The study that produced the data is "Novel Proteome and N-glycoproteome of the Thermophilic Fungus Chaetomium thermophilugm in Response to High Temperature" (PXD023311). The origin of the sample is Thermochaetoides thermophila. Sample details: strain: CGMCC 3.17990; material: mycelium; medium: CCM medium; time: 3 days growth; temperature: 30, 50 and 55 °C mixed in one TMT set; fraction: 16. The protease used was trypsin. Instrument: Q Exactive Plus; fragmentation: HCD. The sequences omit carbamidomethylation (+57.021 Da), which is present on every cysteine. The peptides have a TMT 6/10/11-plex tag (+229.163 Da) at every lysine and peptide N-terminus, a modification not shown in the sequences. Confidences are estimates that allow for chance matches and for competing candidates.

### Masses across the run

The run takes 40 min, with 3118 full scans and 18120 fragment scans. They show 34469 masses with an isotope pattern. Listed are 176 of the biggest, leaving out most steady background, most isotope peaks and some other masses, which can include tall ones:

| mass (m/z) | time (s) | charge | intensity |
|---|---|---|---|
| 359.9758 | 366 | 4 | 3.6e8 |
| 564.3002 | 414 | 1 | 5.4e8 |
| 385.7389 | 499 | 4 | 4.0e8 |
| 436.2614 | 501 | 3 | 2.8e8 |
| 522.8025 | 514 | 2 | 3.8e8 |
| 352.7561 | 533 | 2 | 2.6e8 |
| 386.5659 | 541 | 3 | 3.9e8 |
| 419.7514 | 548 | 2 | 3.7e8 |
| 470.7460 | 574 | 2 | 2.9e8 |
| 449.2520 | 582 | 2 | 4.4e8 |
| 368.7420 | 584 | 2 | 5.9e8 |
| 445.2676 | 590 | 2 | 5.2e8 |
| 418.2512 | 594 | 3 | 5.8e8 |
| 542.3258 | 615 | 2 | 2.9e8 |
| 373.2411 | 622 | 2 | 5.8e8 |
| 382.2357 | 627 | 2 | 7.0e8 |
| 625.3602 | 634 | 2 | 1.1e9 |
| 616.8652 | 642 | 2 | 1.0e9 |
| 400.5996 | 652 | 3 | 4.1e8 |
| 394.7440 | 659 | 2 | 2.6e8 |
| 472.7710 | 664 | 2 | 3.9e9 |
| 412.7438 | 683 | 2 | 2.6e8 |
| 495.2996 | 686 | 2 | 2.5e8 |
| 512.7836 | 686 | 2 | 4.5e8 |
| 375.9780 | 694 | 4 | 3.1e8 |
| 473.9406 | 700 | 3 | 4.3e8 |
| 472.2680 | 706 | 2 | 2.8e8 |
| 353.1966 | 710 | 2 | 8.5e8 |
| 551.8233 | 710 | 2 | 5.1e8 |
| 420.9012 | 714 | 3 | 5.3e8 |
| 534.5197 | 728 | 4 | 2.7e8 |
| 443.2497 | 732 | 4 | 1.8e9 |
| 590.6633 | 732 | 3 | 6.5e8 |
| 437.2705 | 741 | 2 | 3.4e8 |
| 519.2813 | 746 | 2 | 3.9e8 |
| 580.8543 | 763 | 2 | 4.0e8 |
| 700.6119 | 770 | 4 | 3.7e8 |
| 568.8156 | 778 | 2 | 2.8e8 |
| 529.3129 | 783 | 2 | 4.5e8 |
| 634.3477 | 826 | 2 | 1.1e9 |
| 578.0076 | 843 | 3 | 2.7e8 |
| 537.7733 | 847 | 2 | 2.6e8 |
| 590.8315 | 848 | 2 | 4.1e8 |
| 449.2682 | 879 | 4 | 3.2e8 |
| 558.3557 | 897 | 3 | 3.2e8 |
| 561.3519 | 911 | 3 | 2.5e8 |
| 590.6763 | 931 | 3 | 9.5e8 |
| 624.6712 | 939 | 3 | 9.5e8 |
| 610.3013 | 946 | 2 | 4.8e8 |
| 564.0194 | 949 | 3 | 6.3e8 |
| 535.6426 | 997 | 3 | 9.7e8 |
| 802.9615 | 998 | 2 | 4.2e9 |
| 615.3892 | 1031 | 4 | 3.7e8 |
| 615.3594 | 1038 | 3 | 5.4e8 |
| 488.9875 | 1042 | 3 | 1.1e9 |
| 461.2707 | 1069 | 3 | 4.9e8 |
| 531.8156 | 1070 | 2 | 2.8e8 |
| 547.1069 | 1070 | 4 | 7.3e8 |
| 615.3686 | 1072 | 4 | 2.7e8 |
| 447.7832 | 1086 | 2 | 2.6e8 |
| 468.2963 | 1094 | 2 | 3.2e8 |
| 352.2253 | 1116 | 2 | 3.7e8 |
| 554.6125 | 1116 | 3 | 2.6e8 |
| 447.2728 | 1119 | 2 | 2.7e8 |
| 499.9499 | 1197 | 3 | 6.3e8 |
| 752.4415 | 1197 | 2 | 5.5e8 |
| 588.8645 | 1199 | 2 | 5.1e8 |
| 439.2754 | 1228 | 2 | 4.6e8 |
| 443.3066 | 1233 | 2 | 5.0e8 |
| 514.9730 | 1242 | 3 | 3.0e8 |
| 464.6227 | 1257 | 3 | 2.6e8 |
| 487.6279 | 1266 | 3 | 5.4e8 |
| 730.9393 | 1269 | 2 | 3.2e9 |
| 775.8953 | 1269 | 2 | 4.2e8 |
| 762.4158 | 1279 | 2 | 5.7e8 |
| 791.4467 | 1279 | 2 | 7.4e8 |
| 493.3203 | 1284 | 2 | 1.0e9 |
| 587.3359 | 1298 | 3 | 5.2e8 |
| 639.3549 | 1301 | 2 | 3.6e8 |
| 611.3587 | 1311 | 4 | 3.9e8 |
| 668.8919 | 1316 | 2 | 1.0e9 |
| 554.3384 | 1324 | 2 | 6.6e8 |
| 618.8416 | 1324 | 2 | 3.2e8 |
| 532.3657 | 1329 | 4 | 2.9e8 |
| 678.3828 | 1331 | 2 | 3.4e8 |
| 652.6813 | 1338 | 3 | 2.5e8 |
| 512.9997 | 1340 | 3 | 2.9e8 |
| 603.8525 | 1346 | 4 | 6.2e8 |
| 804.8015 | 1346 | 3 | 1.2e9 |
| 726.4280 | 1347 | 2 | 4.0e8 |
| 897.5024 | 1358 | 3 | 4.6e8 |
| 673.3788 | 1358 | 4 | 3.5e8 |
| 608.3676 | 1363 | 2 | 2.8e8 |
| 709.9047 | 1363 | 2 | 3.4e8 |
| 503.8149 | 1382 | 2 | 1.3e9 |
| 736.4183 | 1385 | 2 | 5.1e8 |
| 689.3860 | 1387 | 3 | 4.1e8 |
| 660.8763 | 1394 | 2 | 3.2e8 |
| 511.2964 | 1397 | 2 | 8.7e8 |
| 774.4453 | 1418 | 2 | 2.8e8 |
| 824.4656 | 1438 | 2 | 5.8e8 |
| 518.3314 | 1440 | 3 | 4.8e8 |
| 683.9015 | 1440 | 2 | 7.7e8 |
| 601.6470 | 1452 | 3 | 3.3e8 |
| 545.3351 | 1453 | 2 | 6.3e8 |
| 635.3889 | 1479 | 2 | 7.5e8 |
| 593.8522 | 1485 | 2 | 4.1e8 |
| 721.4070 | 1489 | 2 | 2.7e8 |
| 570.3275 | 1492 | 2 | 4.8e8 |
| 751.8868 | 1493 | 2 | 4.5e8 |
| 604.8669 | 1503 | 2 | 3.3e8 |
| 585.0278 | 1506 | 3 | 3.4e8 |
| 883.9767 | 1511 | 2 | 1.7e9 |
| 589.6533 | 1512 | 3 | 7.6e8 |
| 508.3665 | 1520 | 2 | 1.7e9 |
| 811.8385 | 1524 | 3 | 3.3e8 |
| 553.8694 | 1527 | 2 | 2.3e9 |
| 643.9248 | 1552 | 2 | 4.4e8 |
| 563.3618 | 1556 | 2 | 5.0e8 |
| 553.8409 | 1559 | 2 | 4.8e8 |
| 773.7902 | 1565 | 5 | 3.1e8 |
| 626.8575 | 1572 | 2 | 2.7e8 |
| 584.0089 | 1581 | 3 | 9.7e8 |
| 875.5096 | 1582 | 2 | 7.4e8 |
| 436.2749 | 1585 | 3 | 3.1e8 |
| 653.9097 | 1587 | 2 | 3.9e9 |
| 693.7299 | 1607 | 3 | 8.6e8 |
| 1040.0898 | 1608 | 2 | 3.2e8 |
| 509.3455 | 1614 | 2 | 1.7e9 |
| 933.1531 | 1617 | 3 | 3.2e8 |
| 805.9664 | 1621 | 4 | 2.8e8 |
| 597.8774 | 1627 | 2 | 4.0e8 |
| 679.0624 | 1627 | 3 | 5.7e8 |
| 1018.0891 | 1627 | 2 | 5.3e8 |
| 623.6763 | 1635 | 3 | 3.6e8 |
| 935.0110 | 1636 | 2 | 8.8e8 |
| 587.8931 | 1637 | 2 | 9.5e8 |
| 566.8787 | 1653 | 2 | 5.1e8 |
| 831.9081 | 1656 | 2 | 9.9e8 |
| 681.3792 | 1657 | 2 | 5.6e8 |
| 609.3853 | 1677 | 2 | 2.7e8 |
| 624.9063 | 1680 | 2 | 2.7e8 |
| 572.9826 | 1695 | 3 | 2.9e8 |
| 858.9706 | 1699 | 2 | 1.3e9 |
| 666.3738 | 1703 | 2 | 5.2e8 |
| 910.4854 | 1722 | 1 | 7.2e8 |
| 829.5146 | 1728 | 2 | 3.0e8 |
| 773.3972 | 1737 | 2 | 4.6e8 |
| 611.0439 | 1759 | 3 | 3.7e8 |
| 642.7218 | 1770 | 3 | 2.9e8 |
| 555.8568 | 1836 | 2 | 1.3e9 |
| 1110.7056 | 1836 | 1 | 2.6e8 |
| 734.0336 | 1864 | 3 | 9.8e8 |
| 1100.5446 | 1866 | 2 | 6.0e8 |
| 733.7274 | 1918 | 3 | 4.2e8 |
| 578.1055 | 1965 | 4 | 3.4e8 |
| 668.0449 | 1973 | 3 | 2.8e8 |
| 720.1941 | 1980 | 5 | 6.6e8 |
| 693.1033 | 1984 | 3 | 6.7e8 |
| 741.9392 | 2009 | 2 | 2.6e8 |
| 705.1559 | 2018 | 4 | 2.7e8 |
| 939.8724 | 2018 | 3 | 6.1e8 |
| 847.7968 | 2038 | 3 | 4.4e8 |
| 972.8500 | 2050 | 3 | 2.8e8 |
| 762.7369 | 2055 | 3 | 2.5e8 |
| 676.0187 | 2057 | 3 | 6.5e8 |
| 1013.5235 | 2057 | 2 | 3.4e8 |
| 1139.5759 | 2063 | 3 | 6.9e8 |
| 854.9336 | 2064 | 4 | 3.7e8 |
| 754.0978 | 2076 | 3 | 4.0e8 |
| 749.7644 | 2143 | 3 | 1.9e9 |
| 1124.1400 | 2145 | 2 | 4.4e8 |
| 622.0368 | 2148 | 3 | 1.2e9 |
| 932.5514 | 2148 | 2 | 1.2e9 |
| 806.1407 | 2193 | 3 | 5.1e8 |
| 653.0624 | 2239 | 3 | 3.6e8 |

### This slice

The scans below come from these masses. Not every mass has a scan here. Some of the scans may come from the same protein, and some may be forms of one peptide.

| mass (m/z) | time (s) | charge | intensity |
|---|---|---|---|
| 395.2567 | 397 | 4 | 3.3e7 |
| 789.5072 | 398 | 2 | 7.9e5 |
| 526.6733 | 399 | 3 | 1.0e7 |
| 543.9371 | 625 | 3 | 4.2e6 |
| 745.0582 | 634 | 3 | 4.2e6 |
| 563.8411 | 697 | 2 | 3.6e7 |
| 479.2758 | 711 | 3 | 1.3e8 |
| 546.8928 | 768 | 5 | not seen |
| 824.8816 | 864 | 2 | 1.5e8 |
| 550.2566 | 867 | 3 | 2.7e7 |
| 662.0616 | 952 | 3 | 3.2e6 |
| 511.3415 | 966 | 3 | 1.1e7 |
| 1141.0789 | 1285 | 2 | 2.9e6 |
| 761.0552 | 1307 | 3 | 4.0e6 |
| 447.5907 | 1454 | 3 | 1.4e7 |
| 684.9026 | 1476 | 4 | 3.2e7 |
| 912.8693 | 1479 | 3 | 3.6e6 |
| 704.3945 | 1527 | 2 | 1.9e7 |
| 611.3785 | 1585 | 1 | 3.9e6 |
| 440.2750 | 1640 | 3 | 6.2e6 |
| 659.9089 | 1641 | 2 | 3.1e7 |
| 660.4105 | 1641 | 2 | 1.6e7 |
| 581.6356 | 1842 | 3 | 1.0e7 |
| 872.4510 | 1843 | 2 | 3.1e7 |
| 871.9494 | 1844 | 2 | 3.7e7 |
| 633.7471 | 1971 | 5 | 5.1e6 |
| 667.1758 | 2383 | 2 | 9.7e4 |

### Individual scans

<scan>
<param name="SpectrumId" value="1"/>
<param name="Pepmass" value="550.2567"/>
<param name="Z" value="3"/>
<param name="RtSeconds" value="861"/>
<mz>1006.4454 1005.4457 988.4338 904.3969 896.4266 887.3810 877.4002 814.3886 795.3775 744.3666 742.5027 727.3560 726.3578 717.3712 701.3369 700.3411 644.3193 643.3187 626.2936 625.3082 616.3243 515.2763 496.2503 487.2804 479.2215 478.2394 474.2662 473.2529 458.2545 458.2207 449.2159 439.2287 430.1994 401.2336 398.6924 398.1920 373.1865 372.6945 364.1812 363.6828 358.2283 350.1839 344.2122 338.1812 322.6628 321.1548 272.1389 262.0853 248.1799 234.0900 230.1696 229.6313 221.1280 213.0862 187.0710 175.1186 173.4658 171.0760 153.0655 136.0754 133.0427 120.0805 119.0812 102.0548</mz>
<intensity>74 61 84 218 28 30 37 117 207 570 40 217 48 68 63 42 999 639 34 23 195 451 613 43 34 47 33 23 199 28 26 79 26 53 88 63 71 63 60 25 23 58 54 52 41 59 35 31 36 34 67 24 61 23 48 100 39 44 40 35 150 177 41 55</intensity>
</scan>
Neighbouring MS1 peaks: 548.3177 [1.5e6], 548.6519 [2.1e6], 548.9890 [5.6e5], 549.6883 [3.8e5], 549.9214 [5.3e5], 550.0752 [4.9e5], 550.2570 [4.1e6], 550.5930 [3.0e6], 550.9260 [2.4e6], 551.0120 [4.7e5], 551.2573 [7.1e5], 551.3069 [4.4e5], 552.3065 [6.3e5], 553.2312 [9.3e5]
Potential peptides:
1. NGGGETCTFGTYR, firm
From: C3H1-type domain-containing protein (CTHT_0018490, G0S2U2, Chaetomium thermophilum)
Ion assignments: Imm-E 102.0548; Imm-F 120.0805; Imm-C(cam) 133.0427; Imm-Y 136.0754; y1 175.1186; GE internal 187.0710; tag ion 230.1696; TC-CO internal 234.0900; TC internal 262.0853; y2-NH3 321.1548; y2 338.1812; b1 344.2122; y6-H2O^2 363.6828; b2 401.2336; y3 439.2287; b3 458.2545; y4-H2O 478.2394; y4-NH3 479.2215; a4 487.2804; y4 496.2503; b4 515.2763; a5 616.3243; y5-H2O 625.3082; y5-NH3 626.2936; y5 643.3187; b5 644.3193; y6-H2O 726.3578; b6-H2O 727.3560; y6 744.3666; b7-H2O 887.3810; y7 904.3969; b8-H2O 988.4338; y8 1005.4457; b8 1006.4454

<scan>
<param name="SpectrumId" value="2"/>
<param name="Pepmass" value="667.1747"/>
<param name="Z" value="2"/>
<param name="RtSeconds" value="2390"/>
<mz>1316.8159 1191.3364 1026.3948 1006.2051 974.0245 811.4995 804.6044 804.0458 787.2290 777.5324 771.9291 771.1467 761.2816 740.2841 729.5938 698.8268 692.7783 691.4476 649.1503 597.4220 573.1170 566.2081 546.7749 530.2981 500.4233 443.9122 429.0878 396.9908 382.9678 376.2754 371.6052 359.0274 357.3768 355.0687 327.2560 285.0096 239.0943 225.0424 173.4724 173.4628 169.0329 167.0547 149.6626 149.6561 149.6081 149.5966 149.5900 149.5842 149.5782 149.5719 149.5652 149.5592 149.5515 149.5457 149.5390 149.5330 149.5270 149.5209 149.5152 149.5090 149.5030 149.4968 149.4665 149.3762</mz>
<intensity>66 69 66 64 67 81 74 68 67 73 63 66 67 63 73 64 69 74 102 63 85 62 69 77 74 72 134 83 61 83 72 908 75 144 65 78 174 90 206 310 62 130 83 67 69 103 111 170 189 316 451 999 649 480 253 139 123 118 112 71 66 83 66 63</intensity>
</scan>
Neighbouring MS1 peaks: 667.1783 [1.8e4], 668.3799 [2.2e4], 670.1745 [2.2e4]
Potential peptides: no confident match

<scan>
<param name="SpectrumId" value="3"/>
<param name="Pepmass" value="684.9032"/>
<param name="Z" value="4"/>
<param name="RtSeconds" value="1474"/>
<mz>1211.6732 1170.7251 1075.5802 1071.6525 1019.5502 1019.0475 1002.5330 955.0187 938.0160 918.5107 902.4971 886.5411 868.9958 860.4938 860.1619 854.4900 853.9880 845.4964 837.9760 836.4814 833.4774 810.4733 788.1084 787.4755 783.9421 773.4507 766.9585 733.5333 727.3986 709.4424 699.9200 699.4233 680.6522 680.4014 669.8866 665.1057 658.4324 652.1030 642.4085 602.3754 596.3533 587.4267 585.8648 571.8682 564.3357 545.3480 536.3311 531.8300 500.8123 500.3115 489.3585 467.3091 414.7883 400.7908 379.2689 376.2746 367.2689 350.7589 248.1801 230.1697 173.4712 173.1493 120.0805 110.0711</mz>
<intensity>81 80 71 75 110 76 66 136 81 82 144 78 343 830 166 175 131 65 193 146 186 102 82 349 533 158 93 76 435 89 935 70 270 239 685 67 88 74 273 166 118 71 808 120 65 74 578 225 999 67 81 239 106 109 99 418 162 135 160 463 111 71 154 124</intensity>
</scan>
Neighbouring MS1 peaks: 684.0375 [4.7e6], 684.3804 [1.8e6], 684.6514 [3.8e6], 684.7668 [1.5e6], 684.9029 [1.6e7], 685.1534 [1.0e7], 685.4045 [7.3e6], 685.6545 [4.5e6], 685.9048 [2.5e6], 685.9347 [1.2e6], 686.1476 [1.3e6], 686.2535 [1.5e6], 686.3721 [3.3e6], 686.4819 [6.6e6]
Potential peptides:
1. KLGAGDAVIDFEEAEKK, firm
From: ARF GTPase activator-like protein (CTHT_0038820, G0S3T9, Chaetomium thermophilum)
Ion assignments: Imm-F 120.0805; tag ion 230.1697; b2^2 350.7589; y2^2 367.2689; y1 376.2746; b3^2 379.2689; b4^2 414.7883; y4^2 467.3091; b6^2 500.8123; y5^2 531.8300; b7^2 536.3311; b8^2 585.8648; b1 587.4267; y6^2 596.3533; b9^2 642.4085; y7^2 669.8866; prec-H2O^4 680.4014; prec-NH3^4 680.6522; b10^2 699.9200; y8^2 727.3986; y2 733.5333; b11^2 773.4507; y9^2 783.9421; y10^2 833.4774; b12^2 837.9760; y11^2 868.9958; b13^2 902.4971; b14^2 938.0160; y13^2 955.0187; b15^2 1002.5330; y15^2 1019.0475; y15^2 iso1 1019.5502; b7 1071.6525; y16^2 1075.5802; b8 1170.7251

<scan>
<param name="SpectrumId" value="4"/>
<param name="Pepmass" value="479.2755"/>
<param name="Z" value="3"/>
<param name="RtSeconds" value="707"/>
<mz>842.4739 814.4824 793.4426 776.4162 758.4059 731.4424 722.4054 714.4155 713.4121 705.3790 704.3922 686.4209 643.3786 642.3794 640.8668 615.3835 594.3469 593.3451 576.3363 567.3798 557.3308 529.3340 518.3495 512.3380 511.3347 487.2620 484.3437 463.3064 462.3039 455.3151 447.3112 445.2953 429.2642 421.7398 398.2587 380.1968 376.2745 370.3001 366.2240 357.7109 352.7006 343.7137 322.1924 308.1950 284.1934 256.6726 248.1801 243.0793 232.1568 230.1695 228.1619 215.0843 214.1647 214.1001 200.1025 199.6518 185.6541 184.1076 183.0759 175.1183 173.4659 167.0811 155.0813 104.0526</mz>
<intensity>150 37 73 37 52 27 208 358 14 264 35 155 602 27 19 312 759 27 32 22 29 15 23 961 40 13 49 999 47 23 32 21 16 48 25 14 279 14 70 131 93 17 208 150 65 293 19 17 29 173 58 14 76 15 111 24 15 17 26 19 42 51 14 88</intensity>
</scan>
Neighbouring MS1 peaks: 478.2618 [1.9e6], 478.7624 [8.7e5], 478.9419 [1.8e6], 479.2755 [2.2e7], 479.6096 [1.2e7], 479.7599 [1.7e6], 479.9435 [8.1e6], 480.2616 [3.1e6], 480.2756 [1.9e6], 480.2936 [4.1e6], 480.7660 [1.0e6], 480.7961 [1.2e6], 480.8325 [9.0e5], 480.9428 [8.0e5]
Potential peptides: no reliable match

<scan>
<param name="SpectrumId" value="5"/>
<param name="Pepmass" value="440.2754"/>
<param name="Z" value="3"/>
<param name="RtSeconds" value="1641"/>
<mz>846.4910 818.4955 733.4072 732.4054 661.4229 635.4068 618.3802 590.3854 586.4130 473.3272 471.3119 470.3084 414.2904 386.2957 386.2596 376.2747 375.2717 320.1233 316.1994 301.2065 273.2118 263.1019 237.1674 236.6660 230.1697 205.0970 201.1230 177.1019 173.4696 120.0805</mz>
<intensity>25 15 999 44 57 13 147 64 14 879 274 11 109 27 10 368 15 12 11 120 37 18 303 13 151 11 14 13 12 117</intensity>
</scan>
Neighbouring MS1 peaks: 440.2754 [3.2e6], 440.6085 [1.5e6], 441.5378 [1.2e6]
Potential peptides:
1. ALGFDLPK, firm
From: Calmodulin (CTHT_0043240, G0SAR7, Chaetomium thermophilum)
Ion assignments: Imm-F 120.0805; GF-CO internal 177.1019; GF internal 205.0970; tag ion 230.1697; y2^2 237.1674; FD internal 263.1019; a1 273.2118; b1 301.2065; GFD internal 320.1233; y1 376.2747; a2 386.2957; b2 414.2904; b3 471.3119; y2 473.3272; y3 586.4130; a4 590.3854; b4 618.3802; b5 733.4072; a6 818.4955; b6 846.4910

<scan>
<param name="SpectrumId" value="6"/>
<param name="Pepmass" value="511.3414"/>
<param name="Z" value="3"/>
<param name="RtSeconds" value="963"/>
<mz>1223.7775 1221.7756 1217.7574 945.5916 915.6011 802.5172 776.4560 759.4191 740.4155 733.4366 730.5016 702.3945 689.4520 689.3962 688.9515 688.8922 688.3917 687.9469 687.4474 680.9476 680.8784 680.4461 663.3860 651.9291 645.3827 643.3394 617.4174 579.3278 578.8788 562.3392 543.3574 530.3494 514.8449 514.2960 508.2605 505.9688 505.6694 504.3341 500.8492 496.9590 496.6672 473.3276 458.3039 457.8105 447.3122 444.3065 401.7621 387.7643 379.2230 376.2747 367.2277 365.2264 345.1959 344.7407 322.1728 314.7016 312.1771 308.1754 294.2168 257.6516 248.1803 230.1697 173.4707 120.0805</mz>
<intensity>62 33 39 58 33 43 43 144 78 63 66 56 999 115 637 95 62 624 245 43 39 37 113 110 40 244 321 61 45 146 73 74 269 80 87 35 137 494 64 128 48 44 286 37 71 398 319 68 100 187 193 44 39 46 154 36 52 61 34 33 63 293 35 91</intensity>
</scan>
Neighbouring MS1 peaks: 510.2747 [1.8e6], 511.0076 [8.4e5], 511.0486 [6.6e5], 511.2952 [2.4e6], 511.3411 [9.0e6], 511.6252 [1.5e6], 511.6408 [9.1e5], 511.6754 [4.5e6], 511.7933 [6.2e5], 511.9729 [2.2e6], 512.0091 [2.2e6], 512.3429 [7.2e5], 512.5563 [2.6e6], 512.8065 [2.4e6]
Potential peptides:
1. KTNILGAK, firm
From: ARF GTPase activator-like protein (CTHT_0038820, G0S3T9, Chaetomium thermophilum)
Ion assignments: tag ion 230.1697; b1^2 294.2168; b2^2 344.7407; y1 376.2747; b3^2 401.7621; y2 447.3122; b4^2 458.3039; y3 504.3341; prec-NH3^3 505.6694; b5^2 514.8449; b6^2 543.3574; b7^2 578.8788; y4 617.4174; y5 730.5016; b3 802.5172; b4 915.6011; y7 945.5916

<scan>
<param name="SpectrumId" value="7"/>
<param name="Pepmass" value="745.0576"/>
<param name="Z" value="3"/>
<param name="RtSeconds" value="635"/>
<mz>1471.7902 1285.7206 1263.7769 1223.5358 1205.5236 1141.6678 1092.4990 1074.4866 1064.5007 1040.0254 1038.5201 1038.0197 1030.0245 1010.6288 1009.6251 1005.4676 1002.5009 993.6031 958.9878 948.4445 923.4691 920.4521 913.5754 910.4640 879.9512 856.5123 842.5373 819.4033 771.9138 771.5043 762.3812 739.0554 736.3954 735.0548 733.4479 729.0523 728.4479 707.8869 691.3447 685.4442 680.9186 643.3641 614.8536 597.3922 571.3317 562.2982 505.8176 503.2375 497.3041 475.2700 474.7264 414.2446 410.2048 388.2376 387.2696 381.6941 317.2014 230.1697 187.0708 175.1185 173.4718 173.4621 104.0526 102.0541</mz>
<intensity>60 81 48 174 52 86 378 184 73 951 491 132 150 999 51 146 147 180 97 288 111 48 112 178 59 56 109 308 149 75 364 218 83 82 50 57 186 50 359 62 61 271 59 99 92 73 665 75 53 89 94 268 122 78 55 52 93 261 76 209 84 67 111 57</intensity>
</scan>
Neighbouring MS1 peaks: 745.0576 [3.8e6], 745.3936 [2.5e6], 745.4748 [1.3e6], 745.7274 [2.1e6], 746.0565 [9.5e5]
Potential peptides:
1. SASSEAGEGSMPAAKPAAR, firm
From: ARF GTPase activator-like protein (CTHT_0038820, G0S3T9, Chaetomium thermophilum)
Ion assignments: Imm-E 102.0541; Imm-M 104.0526; y1 175.1185; GE internal 187.0708; tag ion 230.1697; b1 317.2014; b2 388.2376; y4 414.2446; b3 475.2700; y8-NH3^2 497.3041; y8^2 505.8176; b4 562.2982; y9^2 571.3317; PAAK internal 597.3922; y10^2 614.8536; y11^2 643.3641; b5 691.3447; y12^2 707.8869; y13^2 736.3954; prec-H2O^3 739.0554; b6 762.3812; y5 771.5043; y14^2 771.9138; b7 819.4033; y6 842.5373; y16^2 879.9512; b15^2 910.4640; y7 913.5754; a8 920.4521; y17^2 923.4691; b8 948.4445; b16^2 958.9878; y8-NH3 993.6031; b9 1005.4676; y8 1010.6288; b18^2 1030.0245; a10 1064.5007; b10-H2O 1074.4866; b10 1092.4990; y9 1141.6678; b11-H2O 1205.5236; b11 1223.5358; y11 1285.7206; y13 1471.7902

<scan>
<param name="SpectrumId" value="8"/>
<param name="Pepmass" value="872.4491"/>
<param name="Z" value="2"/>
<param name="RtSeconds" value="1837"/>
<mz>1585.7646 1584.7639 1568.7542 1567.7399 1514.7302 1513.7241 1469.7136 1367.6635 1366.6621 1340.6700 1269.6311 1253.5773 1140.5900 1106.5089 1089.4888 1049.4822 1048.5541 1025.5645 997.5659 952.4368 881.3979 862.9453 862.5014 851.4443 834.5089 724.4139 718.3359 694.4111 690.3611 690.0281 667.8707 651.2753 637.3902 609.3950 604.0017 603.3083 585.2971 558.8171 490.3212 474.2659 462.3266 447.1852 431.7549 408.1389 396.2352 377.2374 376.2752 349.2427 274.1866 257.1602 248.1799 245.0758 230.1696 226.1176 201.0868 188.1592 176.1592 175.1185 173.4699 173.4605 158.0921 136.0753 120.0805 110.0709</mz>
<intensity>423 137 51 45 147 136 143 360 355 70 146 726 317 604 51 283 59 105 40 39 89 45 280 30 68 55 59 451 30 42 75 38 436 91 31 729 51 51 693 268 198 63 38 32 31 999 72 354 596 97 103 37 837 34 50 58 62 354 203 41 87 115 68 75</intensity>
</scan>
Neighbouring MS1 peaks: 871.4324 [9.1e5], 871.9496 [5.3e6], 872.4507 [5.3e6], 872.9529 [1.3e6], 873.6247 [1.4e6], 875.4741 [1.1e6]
Potential peptides:
1. FIFGPAYDEAEVR isolated at M+1, firm
From: Uncharacterized protein (CTHT_0019620, G0S346, Chaetomium thermophilum)
Ion assignments: Imm-F 120.0805; Imm-Y 136.0753; y1-NH3 158.0921; y1 175.1185; EA internal 201.0868; GPA internal 226.1176; tag ion 230.1696; DE internal 245.0758; y2-NH3 257.1602; y2 274.1866; a1 349.2427; b1 377.2374; YDE internal 408.1389; PAYD internal 447.1852; a2 462.3266; y4 474.2659; b2 490.3212; y5-H2O 585.2971; y5 603.3083; a3 609.3950; b3 637.3902; b4 694.4111; y6 718.3359; a6 834.5089; b6 862.5014; prec-H2O^2 862.9453; y7 881.3979; y8 952.4368; a7 997.5659; b7 1025.5645; y9 1049.4822; y10-NH3 1089.4888; y10 1106.5089; b8 1140.5900; y11 1253.5773; b9 1269.6311; b10 1340.6700; y12 1366.6621; y12 iso1 1367.6635; b11 1469.7136

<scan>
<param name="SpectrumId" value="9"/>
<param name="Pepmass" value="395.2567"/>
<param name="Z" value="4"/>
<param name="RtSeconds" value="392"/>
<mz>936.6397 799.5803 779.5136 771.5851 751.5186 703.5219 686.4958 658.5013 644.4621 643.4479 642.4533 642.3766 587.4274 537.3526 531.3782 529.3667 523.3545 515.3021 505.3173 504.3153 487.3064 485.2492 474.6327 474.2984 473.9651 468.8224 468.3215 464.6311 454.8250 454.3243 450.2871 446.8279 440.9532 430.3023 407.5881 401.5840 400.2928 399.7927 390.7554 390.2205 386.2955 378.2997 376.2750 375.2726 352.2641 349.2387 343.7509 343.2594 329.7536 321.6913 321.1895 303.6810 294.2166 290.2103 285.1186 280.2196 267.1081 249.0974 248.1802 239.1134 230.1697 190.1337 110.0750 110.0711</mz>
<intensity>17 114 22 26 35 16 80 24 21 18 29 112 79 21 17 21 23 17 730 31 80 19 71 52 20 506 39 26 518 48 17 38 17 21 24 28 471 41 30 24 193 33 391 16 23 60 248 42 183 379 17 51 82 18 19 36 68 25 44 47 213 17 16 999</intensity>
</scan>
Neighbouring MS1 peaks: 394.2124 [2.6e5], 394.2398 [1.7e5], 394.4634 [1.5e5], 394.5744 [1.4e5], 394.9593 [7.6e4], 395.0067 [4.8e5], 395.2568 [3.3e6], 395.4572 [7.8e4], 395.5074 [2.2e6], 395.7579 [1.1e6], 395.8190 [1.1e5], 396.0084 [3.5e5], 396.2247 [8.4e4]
Potential peptides:
1. KVLHHEK, firm
From: Spermidine synthase-like protein (CTHT_0062570, G0SE62, Chaetomium thermophilum)
Ion assignments: Imm-H 110.0711; tag ion 230.1697; HE-CO internal 239.1134; HE-H2O internal 249.0974; HE internal 267.1081; b1^2 294.2166; y3^2 321.6913; b2^2 343.7509; y1 376.2750; y4^2 390.2205; prec-H2O^4 390.7554; b3^2 400.2928; b6^3 401.5840; b4^2 468.8224; y2-H2O 487.3064; y2 505.3173; b5^2 537.3526; b1 587.4274; y3 642.3766; a2 658.5013; b2 686.4958; a3 771.5851; b3 799.5803; b4 936.6397

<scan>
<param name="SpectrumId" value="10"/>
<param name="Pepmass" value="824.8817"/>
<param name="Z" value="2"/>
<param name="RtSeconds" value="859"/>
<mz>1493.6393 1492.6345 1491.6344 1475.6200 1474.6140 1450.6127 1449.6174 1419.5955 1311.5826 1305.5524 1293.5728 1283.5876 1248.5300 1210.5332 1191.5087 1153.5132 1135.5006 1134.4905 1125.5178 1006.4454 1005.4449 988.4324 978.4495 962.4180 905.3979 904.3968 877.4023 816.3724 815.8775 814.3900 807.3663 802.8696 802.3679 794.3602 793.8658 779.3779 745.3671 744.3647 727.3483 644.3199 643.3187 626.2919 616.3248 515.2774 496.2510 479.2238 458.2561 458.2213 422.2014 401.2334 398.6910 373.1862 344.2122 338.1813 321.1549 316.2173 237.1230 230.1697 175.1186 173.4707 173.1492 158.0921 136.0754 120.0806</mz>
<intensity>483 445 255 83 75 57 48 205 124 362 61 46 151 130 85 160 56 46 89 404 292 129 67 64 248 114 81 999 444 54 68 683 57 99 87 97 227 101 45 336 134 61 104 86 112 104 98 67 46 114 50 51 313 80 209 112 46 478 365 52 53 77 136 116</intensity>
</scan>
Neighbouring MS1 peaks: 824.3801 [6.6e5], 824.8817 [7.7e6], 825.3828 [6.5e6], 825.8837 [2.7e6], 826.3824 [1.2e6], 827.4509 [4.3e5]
Same neutral mass as scan 1, at another charge and at about the same time. Recurring here: scan 1's b8, y1, y2, y4, y5, y6, y7 and y8.
Potential peptides:
1. NGGGETCTFGTYR, firm
From: C3H1-type domain-containing protein (CTHT_0018490, G0S2U2, Chaetomium thermophilum)
Ion assignments: Imm-F 120.0806; Imm-Y 136.0754; y1-NH3 158.0921; y1 175.1186; tag ion 230.1697; a1 316.2173; y2-NH3 321.1549; y2 338.1813; b1 344.2122; b2 401.2334; y3-NH3 422.2014; b3 458.2561; y4-NH3 479.2238; y4 496.2510; b4 515.2774; a5 616.3248; y5-NH3 626.2919; y5 643.3187; b5 644.3199; y6 744.3647; b6 745.3671; prec-H2O^2 815.8775; prec-NH3^2 816.3724; a7 877.4023; y7 904.3968; b7 905.3979; a8 978.4495; b8-H2O 988.4324; y8 1005.4449; b8 1006.4454; a9 1125.5178; y9 1134.4905; b9-H2O 1135.5006; b9 1153.5132; y10 1191.5087; b10 1210.5332; y11 1248.5300; a11 1283.5876; b11-H2O 1293.5728; y12 1305.5524; b11 1311.5826

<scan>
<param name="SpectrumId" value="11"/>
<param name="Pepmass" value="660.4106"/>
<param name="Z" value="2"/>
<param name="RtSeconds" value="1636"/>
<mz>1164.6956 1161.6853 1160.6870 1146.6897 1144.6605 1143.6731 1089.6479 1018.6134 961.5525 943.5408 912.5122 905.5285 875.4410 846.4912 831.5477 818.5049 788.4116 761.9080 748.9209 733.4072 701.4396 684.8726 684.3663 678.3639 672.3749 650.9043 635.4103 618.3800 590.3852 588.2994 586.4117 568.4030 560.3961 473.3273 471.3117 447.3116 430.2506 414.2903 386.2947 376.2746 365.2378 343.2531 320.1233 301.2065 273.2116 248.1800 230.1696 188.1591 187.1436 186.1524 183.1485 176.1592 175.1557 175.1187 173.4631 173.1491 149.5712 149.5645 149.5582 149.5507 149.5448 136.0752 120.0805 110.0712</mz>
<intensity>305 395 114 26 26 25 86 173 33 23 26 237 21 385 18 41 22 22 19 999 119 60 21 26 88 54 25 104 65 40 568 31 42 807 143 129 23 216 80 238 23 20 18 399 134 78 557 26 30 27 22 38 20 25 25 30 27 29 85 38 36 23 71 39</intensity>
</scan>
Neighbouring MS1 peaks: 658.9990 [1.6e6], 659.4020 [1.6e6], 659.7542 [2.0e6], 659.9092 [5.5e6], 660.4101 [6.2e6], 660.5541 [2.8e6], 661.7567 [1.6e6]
Potential peptides:
1. ALGFDLPK isolated at M+1, firm
From: Calmodulin (CTHT_0043240, G0SAR7, Chaetomium thermophilum)
Ion assignments: Imm-F 120.0805; tag ion 230.1696; a1 273.2116; b1 301.2065; GFD internal 320.1233; y1 376.2746; a2 386.2947; b2 414.2903; b3 471.3117; y2 473.3273; y3-H2O 568.4030; y3 586.4117; a4 590.3852; b4 618.3800; prec-H2O^2 650.9043; y4 701.4396; b5 733.4072; b6 846.4912; y6 905.5285; b7 943.5408; y7 1018.6134

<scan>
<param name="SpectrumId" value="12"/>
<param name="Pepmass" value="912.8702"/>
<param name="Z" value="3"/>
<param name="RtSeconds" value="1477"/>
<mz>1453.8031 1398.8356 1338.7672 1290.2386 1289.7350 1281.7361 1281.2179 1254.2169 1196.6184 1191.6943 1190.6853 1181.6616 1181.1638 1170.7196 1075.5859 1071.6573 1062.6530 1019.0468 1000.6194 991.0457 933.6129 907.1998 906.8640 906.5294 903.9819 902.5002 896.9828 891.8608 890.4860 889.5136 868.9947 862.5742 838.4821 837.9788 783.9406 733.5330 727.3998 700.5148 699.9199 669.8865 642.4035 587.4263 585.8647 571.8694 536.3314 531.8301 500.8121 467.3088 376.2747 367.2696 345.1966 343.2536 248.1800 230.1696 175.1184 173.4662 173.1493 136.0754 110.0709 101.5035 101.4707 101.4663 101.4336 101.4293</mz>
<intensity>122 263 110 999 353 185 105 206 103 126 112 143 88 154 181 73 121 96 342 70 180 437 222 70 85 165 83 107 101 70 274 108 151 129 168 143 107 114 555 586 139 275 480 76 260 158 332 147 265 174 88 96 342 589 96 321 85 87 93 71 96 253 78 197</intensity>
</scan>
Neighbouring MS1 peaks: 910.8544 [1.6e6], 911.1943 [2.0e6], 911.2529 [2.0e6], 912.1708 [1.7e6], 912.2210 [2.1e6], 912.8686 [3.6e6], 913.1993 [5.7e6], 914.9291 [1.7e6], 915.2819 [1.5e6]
The same neutral mass as scan 3, at another charge and at about the same time. Shared peaks include that scan's y4^2, y5^2, y7^2, y8^2, y9^2, y11^2, y15^2 and y16^2.
Potential peptides:
1. KLGAGDAVIDFEEAEKK, firm
From: ARF GTPase activator-like protein (CTHT_0038820, G0S3T9, Chaetomium thermophilum)
Ion assignments: tag ion 230.1696; y2^2 367.2696; y1 376.2747; y4^2 467.3088; b6^2 500.8121; y5^2 531.8301; b7^2 536.3314; b8^2 585.8647; b1 587.4263; b9^2 642.4035; y7^2 669.8865; b10^2 699.9199; b2 700.5148; y8^2 727.3998; y2 733.5330; y9^2 783.9406; b12^2 837.9788; b12^2 iso1 838.4821; y3 862.5742; y11^2 868.9947; b13^2 902.5002; prec-H2O^3 906.8640; prec-NH3^3 907.1998; y4 933.6129; b6 1000.6194; y15^2 1019.0468; y5 1062.6530; b7 1071.6573; y16^2 1075.5859; b8 1170.7196; b16^2 1181.1638; b16^2 iso1 1181.6616; y6 1191.6943; y7 1338.7672; b10 1398.8356; y8 1453.8031

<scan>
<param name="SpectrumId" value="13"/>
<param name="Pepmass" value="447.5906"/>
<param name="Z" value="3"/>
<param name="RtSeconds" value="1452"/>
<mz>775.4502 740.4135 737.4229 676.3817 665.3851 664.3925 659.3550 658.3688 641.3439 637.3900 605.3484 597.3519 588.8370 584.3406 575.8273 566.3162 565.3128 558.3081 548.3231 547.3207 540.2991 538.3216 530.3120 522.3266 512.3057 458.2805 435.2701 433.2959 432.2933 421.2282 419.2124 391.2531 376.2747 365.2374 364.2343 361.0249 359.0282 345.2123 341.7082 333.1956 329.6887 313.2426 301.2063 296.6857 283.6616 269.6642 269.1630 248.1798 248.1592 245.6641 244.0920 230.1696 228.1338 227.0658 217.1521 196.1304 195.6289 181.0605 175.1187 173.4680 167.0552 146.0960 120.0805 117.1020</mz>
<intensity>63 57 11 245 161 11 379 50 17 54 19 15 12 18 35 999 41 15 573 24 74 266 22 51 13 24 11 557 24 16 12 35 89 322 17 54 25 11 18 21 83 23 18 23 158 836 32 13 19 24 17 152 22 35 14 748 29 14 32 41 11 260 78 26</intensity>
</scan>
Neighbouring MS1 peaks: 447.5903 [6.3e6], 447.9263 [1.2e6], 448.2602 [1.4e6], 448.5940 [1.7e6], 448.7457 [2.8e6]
Potential peptides: unknown

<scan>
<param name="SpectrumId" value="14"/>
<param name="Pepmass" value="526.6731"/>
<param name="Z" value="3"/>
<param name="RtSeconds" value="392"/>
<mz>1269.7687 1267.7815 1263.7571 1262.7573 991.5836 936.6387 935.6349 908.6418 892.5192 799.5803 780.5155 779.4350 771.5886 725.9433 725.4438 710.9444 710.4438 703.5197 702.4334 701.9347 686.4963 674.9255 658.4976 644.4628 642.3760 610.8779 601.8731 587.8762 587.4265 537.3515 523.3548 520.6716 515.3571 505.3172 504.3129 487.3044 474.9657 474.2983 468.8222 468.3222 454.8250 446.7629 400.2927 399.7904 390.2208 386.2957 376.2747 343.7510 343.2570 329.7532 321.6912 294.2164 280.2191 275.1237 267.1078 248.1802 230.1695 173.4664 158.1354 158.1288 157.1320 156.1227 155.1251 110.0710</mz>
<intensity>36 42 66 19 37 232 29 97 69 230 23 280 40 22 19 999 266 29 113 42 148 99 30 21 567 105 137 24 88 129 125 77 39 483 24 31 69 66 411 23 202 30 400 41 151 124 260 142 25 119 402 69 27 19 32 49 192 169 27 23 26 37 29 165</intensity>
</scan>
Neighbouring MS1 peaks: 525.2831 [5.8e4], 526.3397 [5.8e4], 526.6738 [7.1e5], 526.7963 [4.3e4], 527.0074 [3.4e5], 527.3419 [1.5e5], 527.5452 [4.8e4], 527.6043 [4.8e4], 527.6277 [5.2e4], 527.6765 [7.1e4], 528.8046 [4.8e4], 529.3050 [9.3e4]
The same neutral mass as scan 9, in a different charge state and at about the same time. Shared peaks include scan 9's b4, b4^2, b5^2, y1, y2, y3, y3^2 and y4^2.
Potential peptides:
1. KVLHHEK, firm
From: Spermidine synthase-like protein (CTHT_0062570, G0SE62, Chaetomium thermophilum)
Ion assignments: Imm-H 110.0710; tag ion 230.1695; HE internal 267.1078; HH internal 275.1237; b1^2 294.2164; y3^2 321.6912; b2^2 343.7510; y1 376.2747; y4^2 390.2208; b3^2 400.2927; y5^2 446.7629; b4^2 468.8222; y2-H2O 487.3044; y2 505.3172; prec-H2O^3 520.6716; b5^2 537.3515; b1 587.4265; b6^2 601.8731; y3 642.3760; a2 658.4976; b2 686.4963; a3 771.5886; y4 779.4350; b3 799.5803; y5 892.5192; a4 908.6418; b4 936.6387; y6 991.5836

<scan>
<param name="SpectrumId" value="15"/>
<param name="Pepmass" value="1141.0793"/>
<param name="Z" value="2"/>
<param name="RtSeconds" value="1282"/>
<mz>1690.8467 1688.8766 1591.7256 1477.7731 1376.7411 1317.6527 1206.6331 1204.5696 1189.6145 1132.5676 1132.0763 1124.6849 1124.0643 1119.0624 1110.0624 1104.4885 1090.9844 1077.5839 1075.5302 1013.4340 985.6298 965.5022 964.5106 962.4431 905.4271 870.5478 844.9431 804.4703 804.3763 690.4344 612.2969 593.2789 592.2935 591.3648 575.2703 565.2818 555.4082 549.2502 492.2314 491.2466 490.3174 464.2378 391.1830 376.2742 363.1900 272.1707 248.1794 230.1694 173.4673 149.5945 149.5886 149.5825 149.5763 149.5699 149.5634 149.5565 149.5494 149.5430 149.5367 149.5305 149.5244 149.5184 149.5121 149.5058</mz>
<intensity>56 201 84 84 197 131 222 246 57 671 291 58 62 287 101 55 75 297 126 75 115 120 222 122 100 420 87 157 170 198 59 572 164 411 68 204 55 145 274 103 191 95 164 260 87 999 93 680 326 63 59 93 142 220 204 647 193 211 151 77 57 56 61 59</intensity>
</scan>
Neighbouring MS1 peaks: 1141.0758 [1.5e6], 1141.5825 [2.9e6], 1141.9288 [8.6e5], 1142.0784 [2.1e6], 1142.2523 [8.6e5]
Potential peptides: unassigned

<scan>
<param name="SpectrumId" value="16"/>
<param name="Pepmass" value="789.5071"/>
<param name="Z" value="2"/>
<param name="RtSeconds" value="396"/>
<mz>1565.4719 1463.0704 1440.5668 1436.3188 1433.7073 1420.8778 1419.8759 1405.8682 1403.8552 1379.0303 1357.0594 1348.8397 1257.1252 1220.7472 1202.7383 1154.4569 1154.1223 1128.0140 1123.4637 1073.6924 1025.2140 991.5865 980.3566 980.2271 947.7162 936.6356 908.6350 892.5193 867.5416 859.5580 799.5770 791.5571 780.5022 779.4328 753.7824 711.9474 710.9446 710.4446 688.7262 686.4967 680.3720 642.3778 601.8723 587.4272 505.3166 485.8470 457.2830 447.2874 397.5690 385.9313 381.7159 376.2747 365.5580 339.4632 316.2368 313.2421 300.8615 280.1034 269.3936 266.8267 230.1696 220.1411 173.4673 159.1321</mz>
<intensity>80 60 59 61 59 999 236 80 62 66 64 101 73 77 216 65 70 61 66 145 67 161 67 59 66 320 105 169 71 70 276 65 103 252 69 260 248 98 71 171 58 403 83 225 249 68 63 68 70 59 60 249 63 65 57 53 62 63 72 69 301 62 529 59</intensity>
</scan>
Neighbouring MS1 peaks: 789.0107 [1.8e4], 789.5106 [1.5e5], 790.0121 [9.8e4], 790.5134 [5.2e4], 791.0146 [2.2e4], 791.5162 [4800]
The same neutral mass as scan 9, at another charge and at about the same time. Shared peaks include scan 9's b1, b2, b3, b4, y1, y2 and y3.
Potential peptides:
1. KVLHHEK, firm
From: Spermidine synthase-like protein (CTHT_0062570, G0SE62, Chaetomium thermophilum)
Ion assignments: tag ion 230.1696; y1 376.2747; y2 505.3166; b1 587.4272; b6^2 601.8723; y3 642.3778; b2 686.4967; y4 779.4328; prec-H2O^2 780.5022; b3 799.5770; y5 892.5193; b4 936.6356; y6 991.5865; b5 1073.6924; b6 1202.7383

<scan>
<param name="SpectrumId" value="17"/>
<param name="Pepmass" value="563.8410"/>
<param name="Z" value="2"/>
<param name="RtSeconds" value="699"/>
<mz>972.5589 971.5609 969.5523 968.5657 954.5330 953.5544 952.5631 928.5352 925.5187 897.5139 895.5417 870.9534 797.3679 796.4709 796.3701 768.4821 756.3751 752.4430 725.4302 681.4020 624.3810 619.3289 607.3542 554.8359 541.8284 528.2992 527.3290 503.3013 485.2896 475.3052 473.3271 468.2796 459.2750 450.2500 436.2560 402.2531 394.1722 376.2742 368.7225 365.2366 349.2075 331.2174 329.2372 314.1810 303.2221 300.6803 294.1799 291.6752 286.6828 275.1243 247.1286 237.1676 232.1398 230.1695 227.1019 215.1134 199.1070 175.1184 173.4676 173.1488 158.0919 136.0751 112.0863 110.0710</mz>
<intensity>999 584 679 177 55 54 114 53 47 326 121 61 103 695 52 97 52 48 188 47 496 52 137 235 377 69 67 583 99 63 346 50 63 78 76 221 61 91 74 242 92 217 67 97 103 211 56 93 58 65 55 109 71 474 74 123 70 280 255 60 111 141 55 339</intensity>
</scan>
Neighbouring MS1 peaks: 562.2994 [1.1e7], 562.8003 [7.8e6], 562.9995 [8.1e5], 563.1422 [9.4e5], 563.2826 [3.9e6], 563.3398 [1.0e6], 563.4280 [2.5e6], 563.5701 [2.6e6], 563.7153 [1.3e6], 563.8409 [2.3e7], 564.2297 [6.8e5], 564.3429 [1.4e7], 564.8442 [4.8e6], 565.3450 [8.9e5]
Potential peptides:
1. TATPPVVGR, firm
From: ARF GTPase activator-like protein (CTHT_0038820, G0S3T9, Chaetomium thermophilum)
Ion assignments: Imm-R-NH3 112.0863; y1-NH3 158.0919; y1 175.1184; y2-NH3 215.1134; tag ion 230.1695; y2 232.1398; PPV internal 294.1799; a1 303.2221; y3-NH3 314.1810; b1 331.2174; b2 402.2531; a3 475.3052; b3-H2O 485.2896; b3 503.3013; y5 527.3290; prec-H2O^2 554.8359; y6-NH3 607.3542; y6 624.3810; y7 725.4302; a6 768.4821; b6 796.4709; b7 895.5417; b8 952.5631

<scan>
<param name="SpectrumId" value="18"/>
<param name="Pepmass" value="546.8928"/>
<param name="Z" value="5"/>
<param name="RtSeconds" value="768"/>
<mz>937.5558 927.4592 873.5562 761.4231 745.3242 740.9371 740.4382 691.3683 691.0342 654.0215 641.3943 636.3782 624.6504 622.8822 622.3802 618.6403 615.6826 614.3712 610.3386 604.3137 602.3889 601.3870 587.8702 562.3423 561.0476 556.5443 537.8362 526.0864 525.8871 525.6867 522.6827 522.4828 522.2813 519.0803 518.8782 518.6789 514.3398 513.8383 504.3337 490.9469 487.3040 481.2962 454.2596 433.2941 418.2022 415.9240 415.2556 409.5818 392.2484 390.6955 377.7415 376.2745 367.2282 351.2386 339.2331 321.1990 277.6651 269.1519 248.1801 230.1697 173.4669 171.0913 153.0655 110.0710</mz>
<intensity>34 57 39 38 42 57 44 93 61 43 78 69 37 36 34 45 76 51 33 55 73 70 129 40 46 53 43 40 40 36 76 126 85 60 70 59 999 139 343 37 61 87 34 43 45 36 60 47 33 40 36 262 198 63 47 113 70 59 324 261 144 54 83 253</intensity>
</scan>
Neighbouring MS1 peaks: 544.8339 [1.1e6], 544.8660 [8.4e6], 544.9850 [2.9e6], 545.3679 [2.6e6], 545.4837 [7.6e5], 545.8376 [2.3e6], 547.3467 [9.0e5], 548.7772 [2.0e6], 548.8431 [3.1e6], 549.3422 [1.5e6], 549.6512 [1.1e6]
Potential peptides: unidentified

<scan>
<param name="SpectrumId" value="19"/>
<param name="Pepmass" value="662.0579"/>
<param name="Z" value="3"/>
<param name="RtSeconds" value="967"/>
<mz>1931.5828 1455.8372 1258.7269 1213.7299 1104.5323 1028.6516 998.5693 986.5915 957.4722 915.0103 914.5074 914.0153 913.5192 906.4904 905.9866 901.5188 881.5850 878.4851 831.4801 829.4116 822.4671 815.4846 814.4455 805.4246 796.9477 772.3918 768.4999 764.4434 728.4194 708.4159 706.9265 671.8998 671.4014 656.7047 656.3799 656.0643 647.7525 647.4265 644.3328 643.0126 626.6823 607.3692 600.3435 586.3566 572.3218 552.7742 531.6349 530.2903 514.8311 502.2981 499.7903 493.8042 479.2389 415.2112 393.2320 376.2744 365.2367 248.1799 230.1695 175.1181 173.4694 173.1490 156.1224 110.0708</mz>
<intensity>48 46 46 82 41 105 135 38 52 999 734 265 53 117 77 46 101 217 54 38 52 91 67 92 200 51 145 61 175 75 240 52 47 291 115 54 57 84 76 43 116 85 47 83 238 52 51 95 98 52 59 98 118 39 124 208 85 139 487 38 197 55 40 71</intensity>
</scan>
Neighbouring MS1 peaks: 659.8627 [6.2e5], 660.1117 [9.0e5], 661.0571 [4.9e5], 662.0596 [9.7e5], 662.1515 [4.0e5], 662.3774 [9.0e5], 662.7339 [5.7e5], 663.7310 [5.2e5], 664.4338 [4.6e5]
Potential peptides:
1. NLN[+0.9840]GKPPGIEEK, tentative
From: 20S-pre-rRNA D-site endonuclease NOB1 (CTHT_0027560, G0S762, Chaetomium thermophilum), if the peptide is right
Ion assignments: tag ion 230.1695; y1 376.2744; b5^2 493.8042; y7^2 499.7903; b3 572.3218; prec-NH3^3 656.3799; y9^2 706.9265; y10^2 764.4434; y6 901.5188; b5 986.5915; y7 998.5693

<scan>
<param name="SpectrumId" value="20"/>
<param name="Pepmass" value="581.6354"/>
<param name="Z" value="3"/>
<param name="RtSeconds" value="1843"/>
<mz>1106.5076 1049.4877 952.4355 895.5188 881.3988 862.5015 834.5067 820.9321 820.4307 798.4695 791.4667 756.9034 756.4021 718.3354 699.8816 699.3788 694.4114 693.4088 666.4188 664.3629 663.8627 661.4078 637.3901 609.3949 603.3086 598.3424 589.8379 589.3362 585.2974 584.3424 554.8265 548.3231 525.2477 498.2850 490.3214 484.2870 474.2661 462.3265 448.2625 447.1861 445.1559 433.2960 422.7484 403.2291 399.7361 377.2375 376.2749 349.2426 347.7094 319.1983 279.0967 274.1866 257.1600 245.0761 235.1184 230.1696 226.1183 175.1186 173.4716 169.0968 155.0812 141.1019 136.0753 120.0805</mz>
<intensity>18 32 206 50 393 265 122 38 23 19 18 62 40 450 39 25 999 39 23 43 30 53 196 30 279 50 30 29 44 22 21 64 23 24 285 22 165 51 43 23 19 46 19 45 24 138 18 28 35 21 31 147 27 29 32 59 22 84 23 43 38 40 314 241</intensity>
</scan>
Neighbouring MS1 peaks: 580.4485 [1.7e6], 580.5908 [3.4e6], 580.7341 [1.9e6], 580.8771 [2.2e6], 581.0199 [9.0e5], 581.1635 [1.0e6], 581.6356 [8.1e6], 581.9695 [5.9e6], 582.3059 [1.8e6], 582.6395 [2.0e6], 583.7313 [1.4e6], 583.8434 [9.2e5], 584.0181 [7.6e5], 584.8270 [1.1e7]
Potential peptides:
1. FIFGPAYDEAEVR, firm
From: Uncharacterized protein (CTHT_0019620, G0S346, Chaetomium thermophilum)
Ion assignments: Imm-F 120.0805; Imm-Y 136.0753; PA-CO internal 141.1019; GP internal 155.0812; PA internal 169.0968; y1 175.1186; GPA internal 226.1183; tag ion 230.1696; DE internal 245.0761; y2-NH3 257.1600; y2 274.1866; YD internal 279.0967; a1 349.2426; b1 377.2375; y3 403.2291; DEAE internal 445.1559; PAYD internal 447.1861; a2 462.3265; y4 474.2661; b2 490.3214; y9^2 525.2477; y5-H2O 585.2974; y5 603.3086; a3 609.3949; b3 637.3901; a4 666.4188; b4 694.4114; y6 718.3354; b5 791.4667; a6 834.5067; b6 862.5015; y7 881.3988; y8 952.4355; y9 1049.4877; y10 1106.5076

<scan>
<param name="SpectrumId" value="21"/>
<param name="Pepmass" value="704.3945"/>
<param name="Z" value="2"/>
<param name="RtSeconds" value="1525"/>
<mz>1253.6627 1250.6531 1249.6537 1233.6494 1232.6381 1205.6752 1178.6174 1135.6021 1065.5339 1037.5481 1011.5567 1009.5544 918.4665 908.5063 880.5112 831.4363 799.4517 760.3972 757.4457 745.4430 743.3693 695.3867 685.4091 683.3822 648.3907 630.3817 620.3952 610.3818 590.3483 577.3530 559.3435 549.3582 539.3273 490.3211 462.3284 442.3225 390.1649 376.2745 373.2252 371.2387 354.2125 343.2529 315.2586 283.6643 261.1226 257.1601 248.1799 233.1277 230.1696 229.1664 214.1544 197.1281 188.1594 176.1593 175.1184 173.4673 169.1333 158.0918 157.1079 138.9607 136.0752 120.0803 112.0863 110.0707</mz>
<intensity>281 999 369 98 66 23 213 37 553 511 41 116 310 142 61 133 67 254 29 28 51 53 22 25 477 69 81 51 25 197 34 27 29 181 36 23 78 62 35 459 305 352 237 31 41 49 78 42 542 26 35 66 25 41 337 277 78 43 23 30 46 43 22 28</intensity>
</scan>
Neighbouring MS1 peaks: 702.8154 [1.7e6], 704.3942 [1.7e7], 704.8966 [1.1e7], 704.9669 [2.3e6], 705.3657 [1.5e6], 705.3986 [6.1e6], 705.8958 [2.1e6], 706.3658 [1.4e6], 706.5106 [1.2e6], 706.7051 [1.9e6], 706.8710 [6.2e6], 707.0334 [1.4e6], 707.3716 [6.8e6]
Potential peptides:
1. LFSAPYEPVR, firm
From: Uncharacterized protein (CTHT_0019620, G0S346, Chaetomium thermophilum)
Ion assignments: Imm-R-NH3 112.0863; Imm-F 120.0803; Imm-Y 136.0752; y1-H2O 157.1079; y1-NH3 158.0918; PV-CO internal 169.1333; y1 175.1184; PV internal 197.1281; tag ion 230.1696; PY-CO internal 233.1277; y2-NH3 257.1601; PY internal 261.1226; a1 315.2586; b1 343.2529; y3-NH3 354.2125; y3 371.2387; PYE internal 390.1649; a2 462.3284; b2 490.3211; a3 549.3582; b3-H2O 559.3435; b3 577.3530; a4 620.3952; b4-H2O 630.3817; b4 648.3907; prec-H2O^2 695.3867; y6-NH3 743.3693; b5 745.4430; y6 760.3972; y7 831.4363; a6 880.5112; b6 908.5063; y8 918.4665; a7 1009.5544; b7 1037.5481; y9 1065.5339

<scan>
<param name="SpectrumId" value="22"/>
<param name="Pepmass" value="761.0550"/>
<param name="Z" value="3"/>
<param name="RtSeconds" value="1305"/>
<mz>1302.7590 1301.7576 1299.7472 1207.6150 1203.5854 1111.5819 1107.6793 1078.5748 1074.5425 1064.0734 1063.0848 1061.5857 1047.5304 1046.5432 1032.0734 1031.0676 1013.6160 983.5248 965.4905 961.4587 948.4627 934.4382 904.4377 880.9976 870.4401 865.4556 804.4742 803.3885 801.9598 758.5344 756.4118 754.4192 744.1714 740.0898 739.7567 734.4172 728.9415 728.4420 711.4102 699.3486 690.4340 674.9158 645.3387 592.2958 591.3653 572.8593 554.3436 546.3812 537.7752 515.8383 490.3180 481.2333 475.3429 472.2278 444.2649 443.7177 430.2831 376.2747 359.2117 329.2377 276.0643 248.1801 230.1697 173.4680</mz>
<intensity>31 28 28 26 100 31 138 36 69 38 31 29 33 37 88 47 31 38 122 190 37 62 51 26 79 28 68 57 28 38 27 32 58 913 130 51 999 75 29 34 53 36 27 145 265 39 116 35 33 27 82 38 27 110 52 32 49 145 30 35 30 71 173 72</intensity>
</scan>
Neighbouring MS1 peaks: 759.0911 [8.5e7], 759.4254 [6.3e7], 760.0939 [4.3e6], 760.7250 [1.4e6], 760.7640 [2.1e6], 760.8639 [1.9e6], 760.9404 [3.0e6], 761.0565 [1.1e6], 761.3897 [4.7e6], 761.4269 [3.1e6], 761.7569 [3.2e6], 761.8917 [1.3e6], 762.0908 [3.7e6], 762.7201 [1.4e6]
Potential peptides:
1. CTTPNTGIEICN[+0.9840]VTNK, firm
From: C3H1-type domain-containing protein (CTHT_0018490, G0S2U2, Chaetomium thermophilum)
Ion assignments: tag ion 230.1697; y1 376.2747; y2 490.3180; y3 591.3653; b3 592.2958; y4 690.4340; b5 803.3885; b6 904.4377; y6-NH3 948.4627; b7 961.4587; y6 965.4905; a8 1046.5432; b8 1074.5425; y7 1078.5748; b9 1203.5854; y8 1207.6150

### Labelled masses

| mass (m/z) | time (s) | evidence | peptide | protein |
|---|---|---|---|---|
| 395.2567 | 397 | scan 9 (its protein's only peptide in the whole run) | KVLHHEK | Spermidine synthase-like protein (G0SE62) (rests on one peptide) |
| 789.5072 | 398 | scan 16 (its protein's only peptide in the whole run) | KVLHHEK | Spermidine synthase-like protein (G0SE62) (rests on one peptide) |
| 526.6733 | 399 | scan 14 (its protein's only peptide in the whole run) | KVLHHEK | Spermidine synthase-like protein (G0SE62) (rests on one peptide) |
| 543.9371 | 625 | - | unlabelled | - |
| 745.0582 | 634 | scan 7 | SASSEAGEGSMPAAKPAAR | ARF GTPase activator-like protein (G0S3T9) |
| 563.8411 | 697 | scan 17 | TATPPVVGR | ARF GTPase activator-like protein (G0S3T9) |
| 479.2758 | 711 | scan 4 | unlabelled | - |
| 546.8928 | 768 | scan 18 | unlabelled | - |
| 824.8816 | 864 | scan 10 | NGGGETCTFGTYR | C3H1-type domain-containing protein (G0S2U2) |
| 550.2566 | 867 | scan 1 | NGGGETCTFGTYR | C3H1-type domain-containing protein (G0S2U2) |
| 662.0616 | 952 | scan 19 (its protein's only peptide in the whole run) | NLN[+0.9840]GKPPGIEEK (only a guess) | 20S-pre-rRNA D-site endonuclease NOB1 (G0S762), if the peptide is right (rests on one peptide) |
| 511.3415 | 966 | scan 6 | KTNILGAK | ARF GTPase activator-like protein (G0S3T9) |
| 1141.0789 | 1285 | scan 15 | unlabelled | - |
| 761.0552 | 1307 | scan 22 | CTTPNTGIEICN[+0.9840]VTNK | C3H1-type domain-containing protein (G0S2U2) |
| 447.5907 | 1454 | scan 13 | unlabelled | - |
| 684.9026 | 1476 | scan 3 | KLGAGDAVIDFEEAEKK | ARF GTPase activator-like protein (G0S3T9) |
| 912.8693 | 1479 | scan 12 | KLGAGDAVIDFEEAEKK | ARF GTPase activator-like protein (G0S3T9) |
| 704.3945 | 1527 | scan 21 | LFSAPYEPVR | Uncharacterized protein (G0S346) |
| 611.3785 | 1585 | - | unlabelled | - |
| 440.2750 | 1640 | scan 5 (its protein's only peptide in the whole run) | ALGFDLPK | Calmodulin (G0SAR7) (rests on one peptide) |
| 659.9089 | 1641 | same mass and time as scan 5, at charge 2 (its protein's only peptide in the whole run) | ALGFDLPK | Calmodulin (G0SAR7) (rests on one peptide) |
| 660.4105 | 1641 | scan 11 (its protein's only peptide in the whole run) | ALGFDLPK isolated at M+1 | Calmodulin (G0SAR7) (rests on one peptide) |
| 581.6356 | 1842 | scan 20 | FIFGPAYDEAEVR | Uncharacterized protein (G0S346) |
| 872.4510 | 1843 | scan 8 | FIFGPAYDEAEVR isolated at M+1 | Uncharacterized protein (G0S346) |
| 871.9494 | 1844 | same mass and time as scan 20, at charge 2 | FIFGPAYDEAEVR | Uncharacterized protein (G0S346) |
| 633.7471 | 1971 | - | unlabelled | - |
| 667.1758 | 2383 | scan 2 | unlabelled | - |

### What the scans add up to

- Scans 1, 10 and 22: 2 peptides of C3H1-type domain-containing protein (CTHT_0018490, G0S2U2, Chaetomium thermophilum). These scans cover residues 31-59 of its 162 residues.
- Scans 3, 6, 7, 12 and 17: 4 peptides of ARF GTPase activator-like protein (CTHT_0038820, G0S3T9, Chaetomium thermophilum). These scans cover residues 178-186, 208-226, 242-249 and 260-276 of its 494 residues.
- Scans 8, 20 and 21: 2 peptides of Uncharacterized protein (CTHT_0019620, G0S346, Chaetomium thermophilum). These scans cover residues 95-104 and 275-287 of its 569 residues.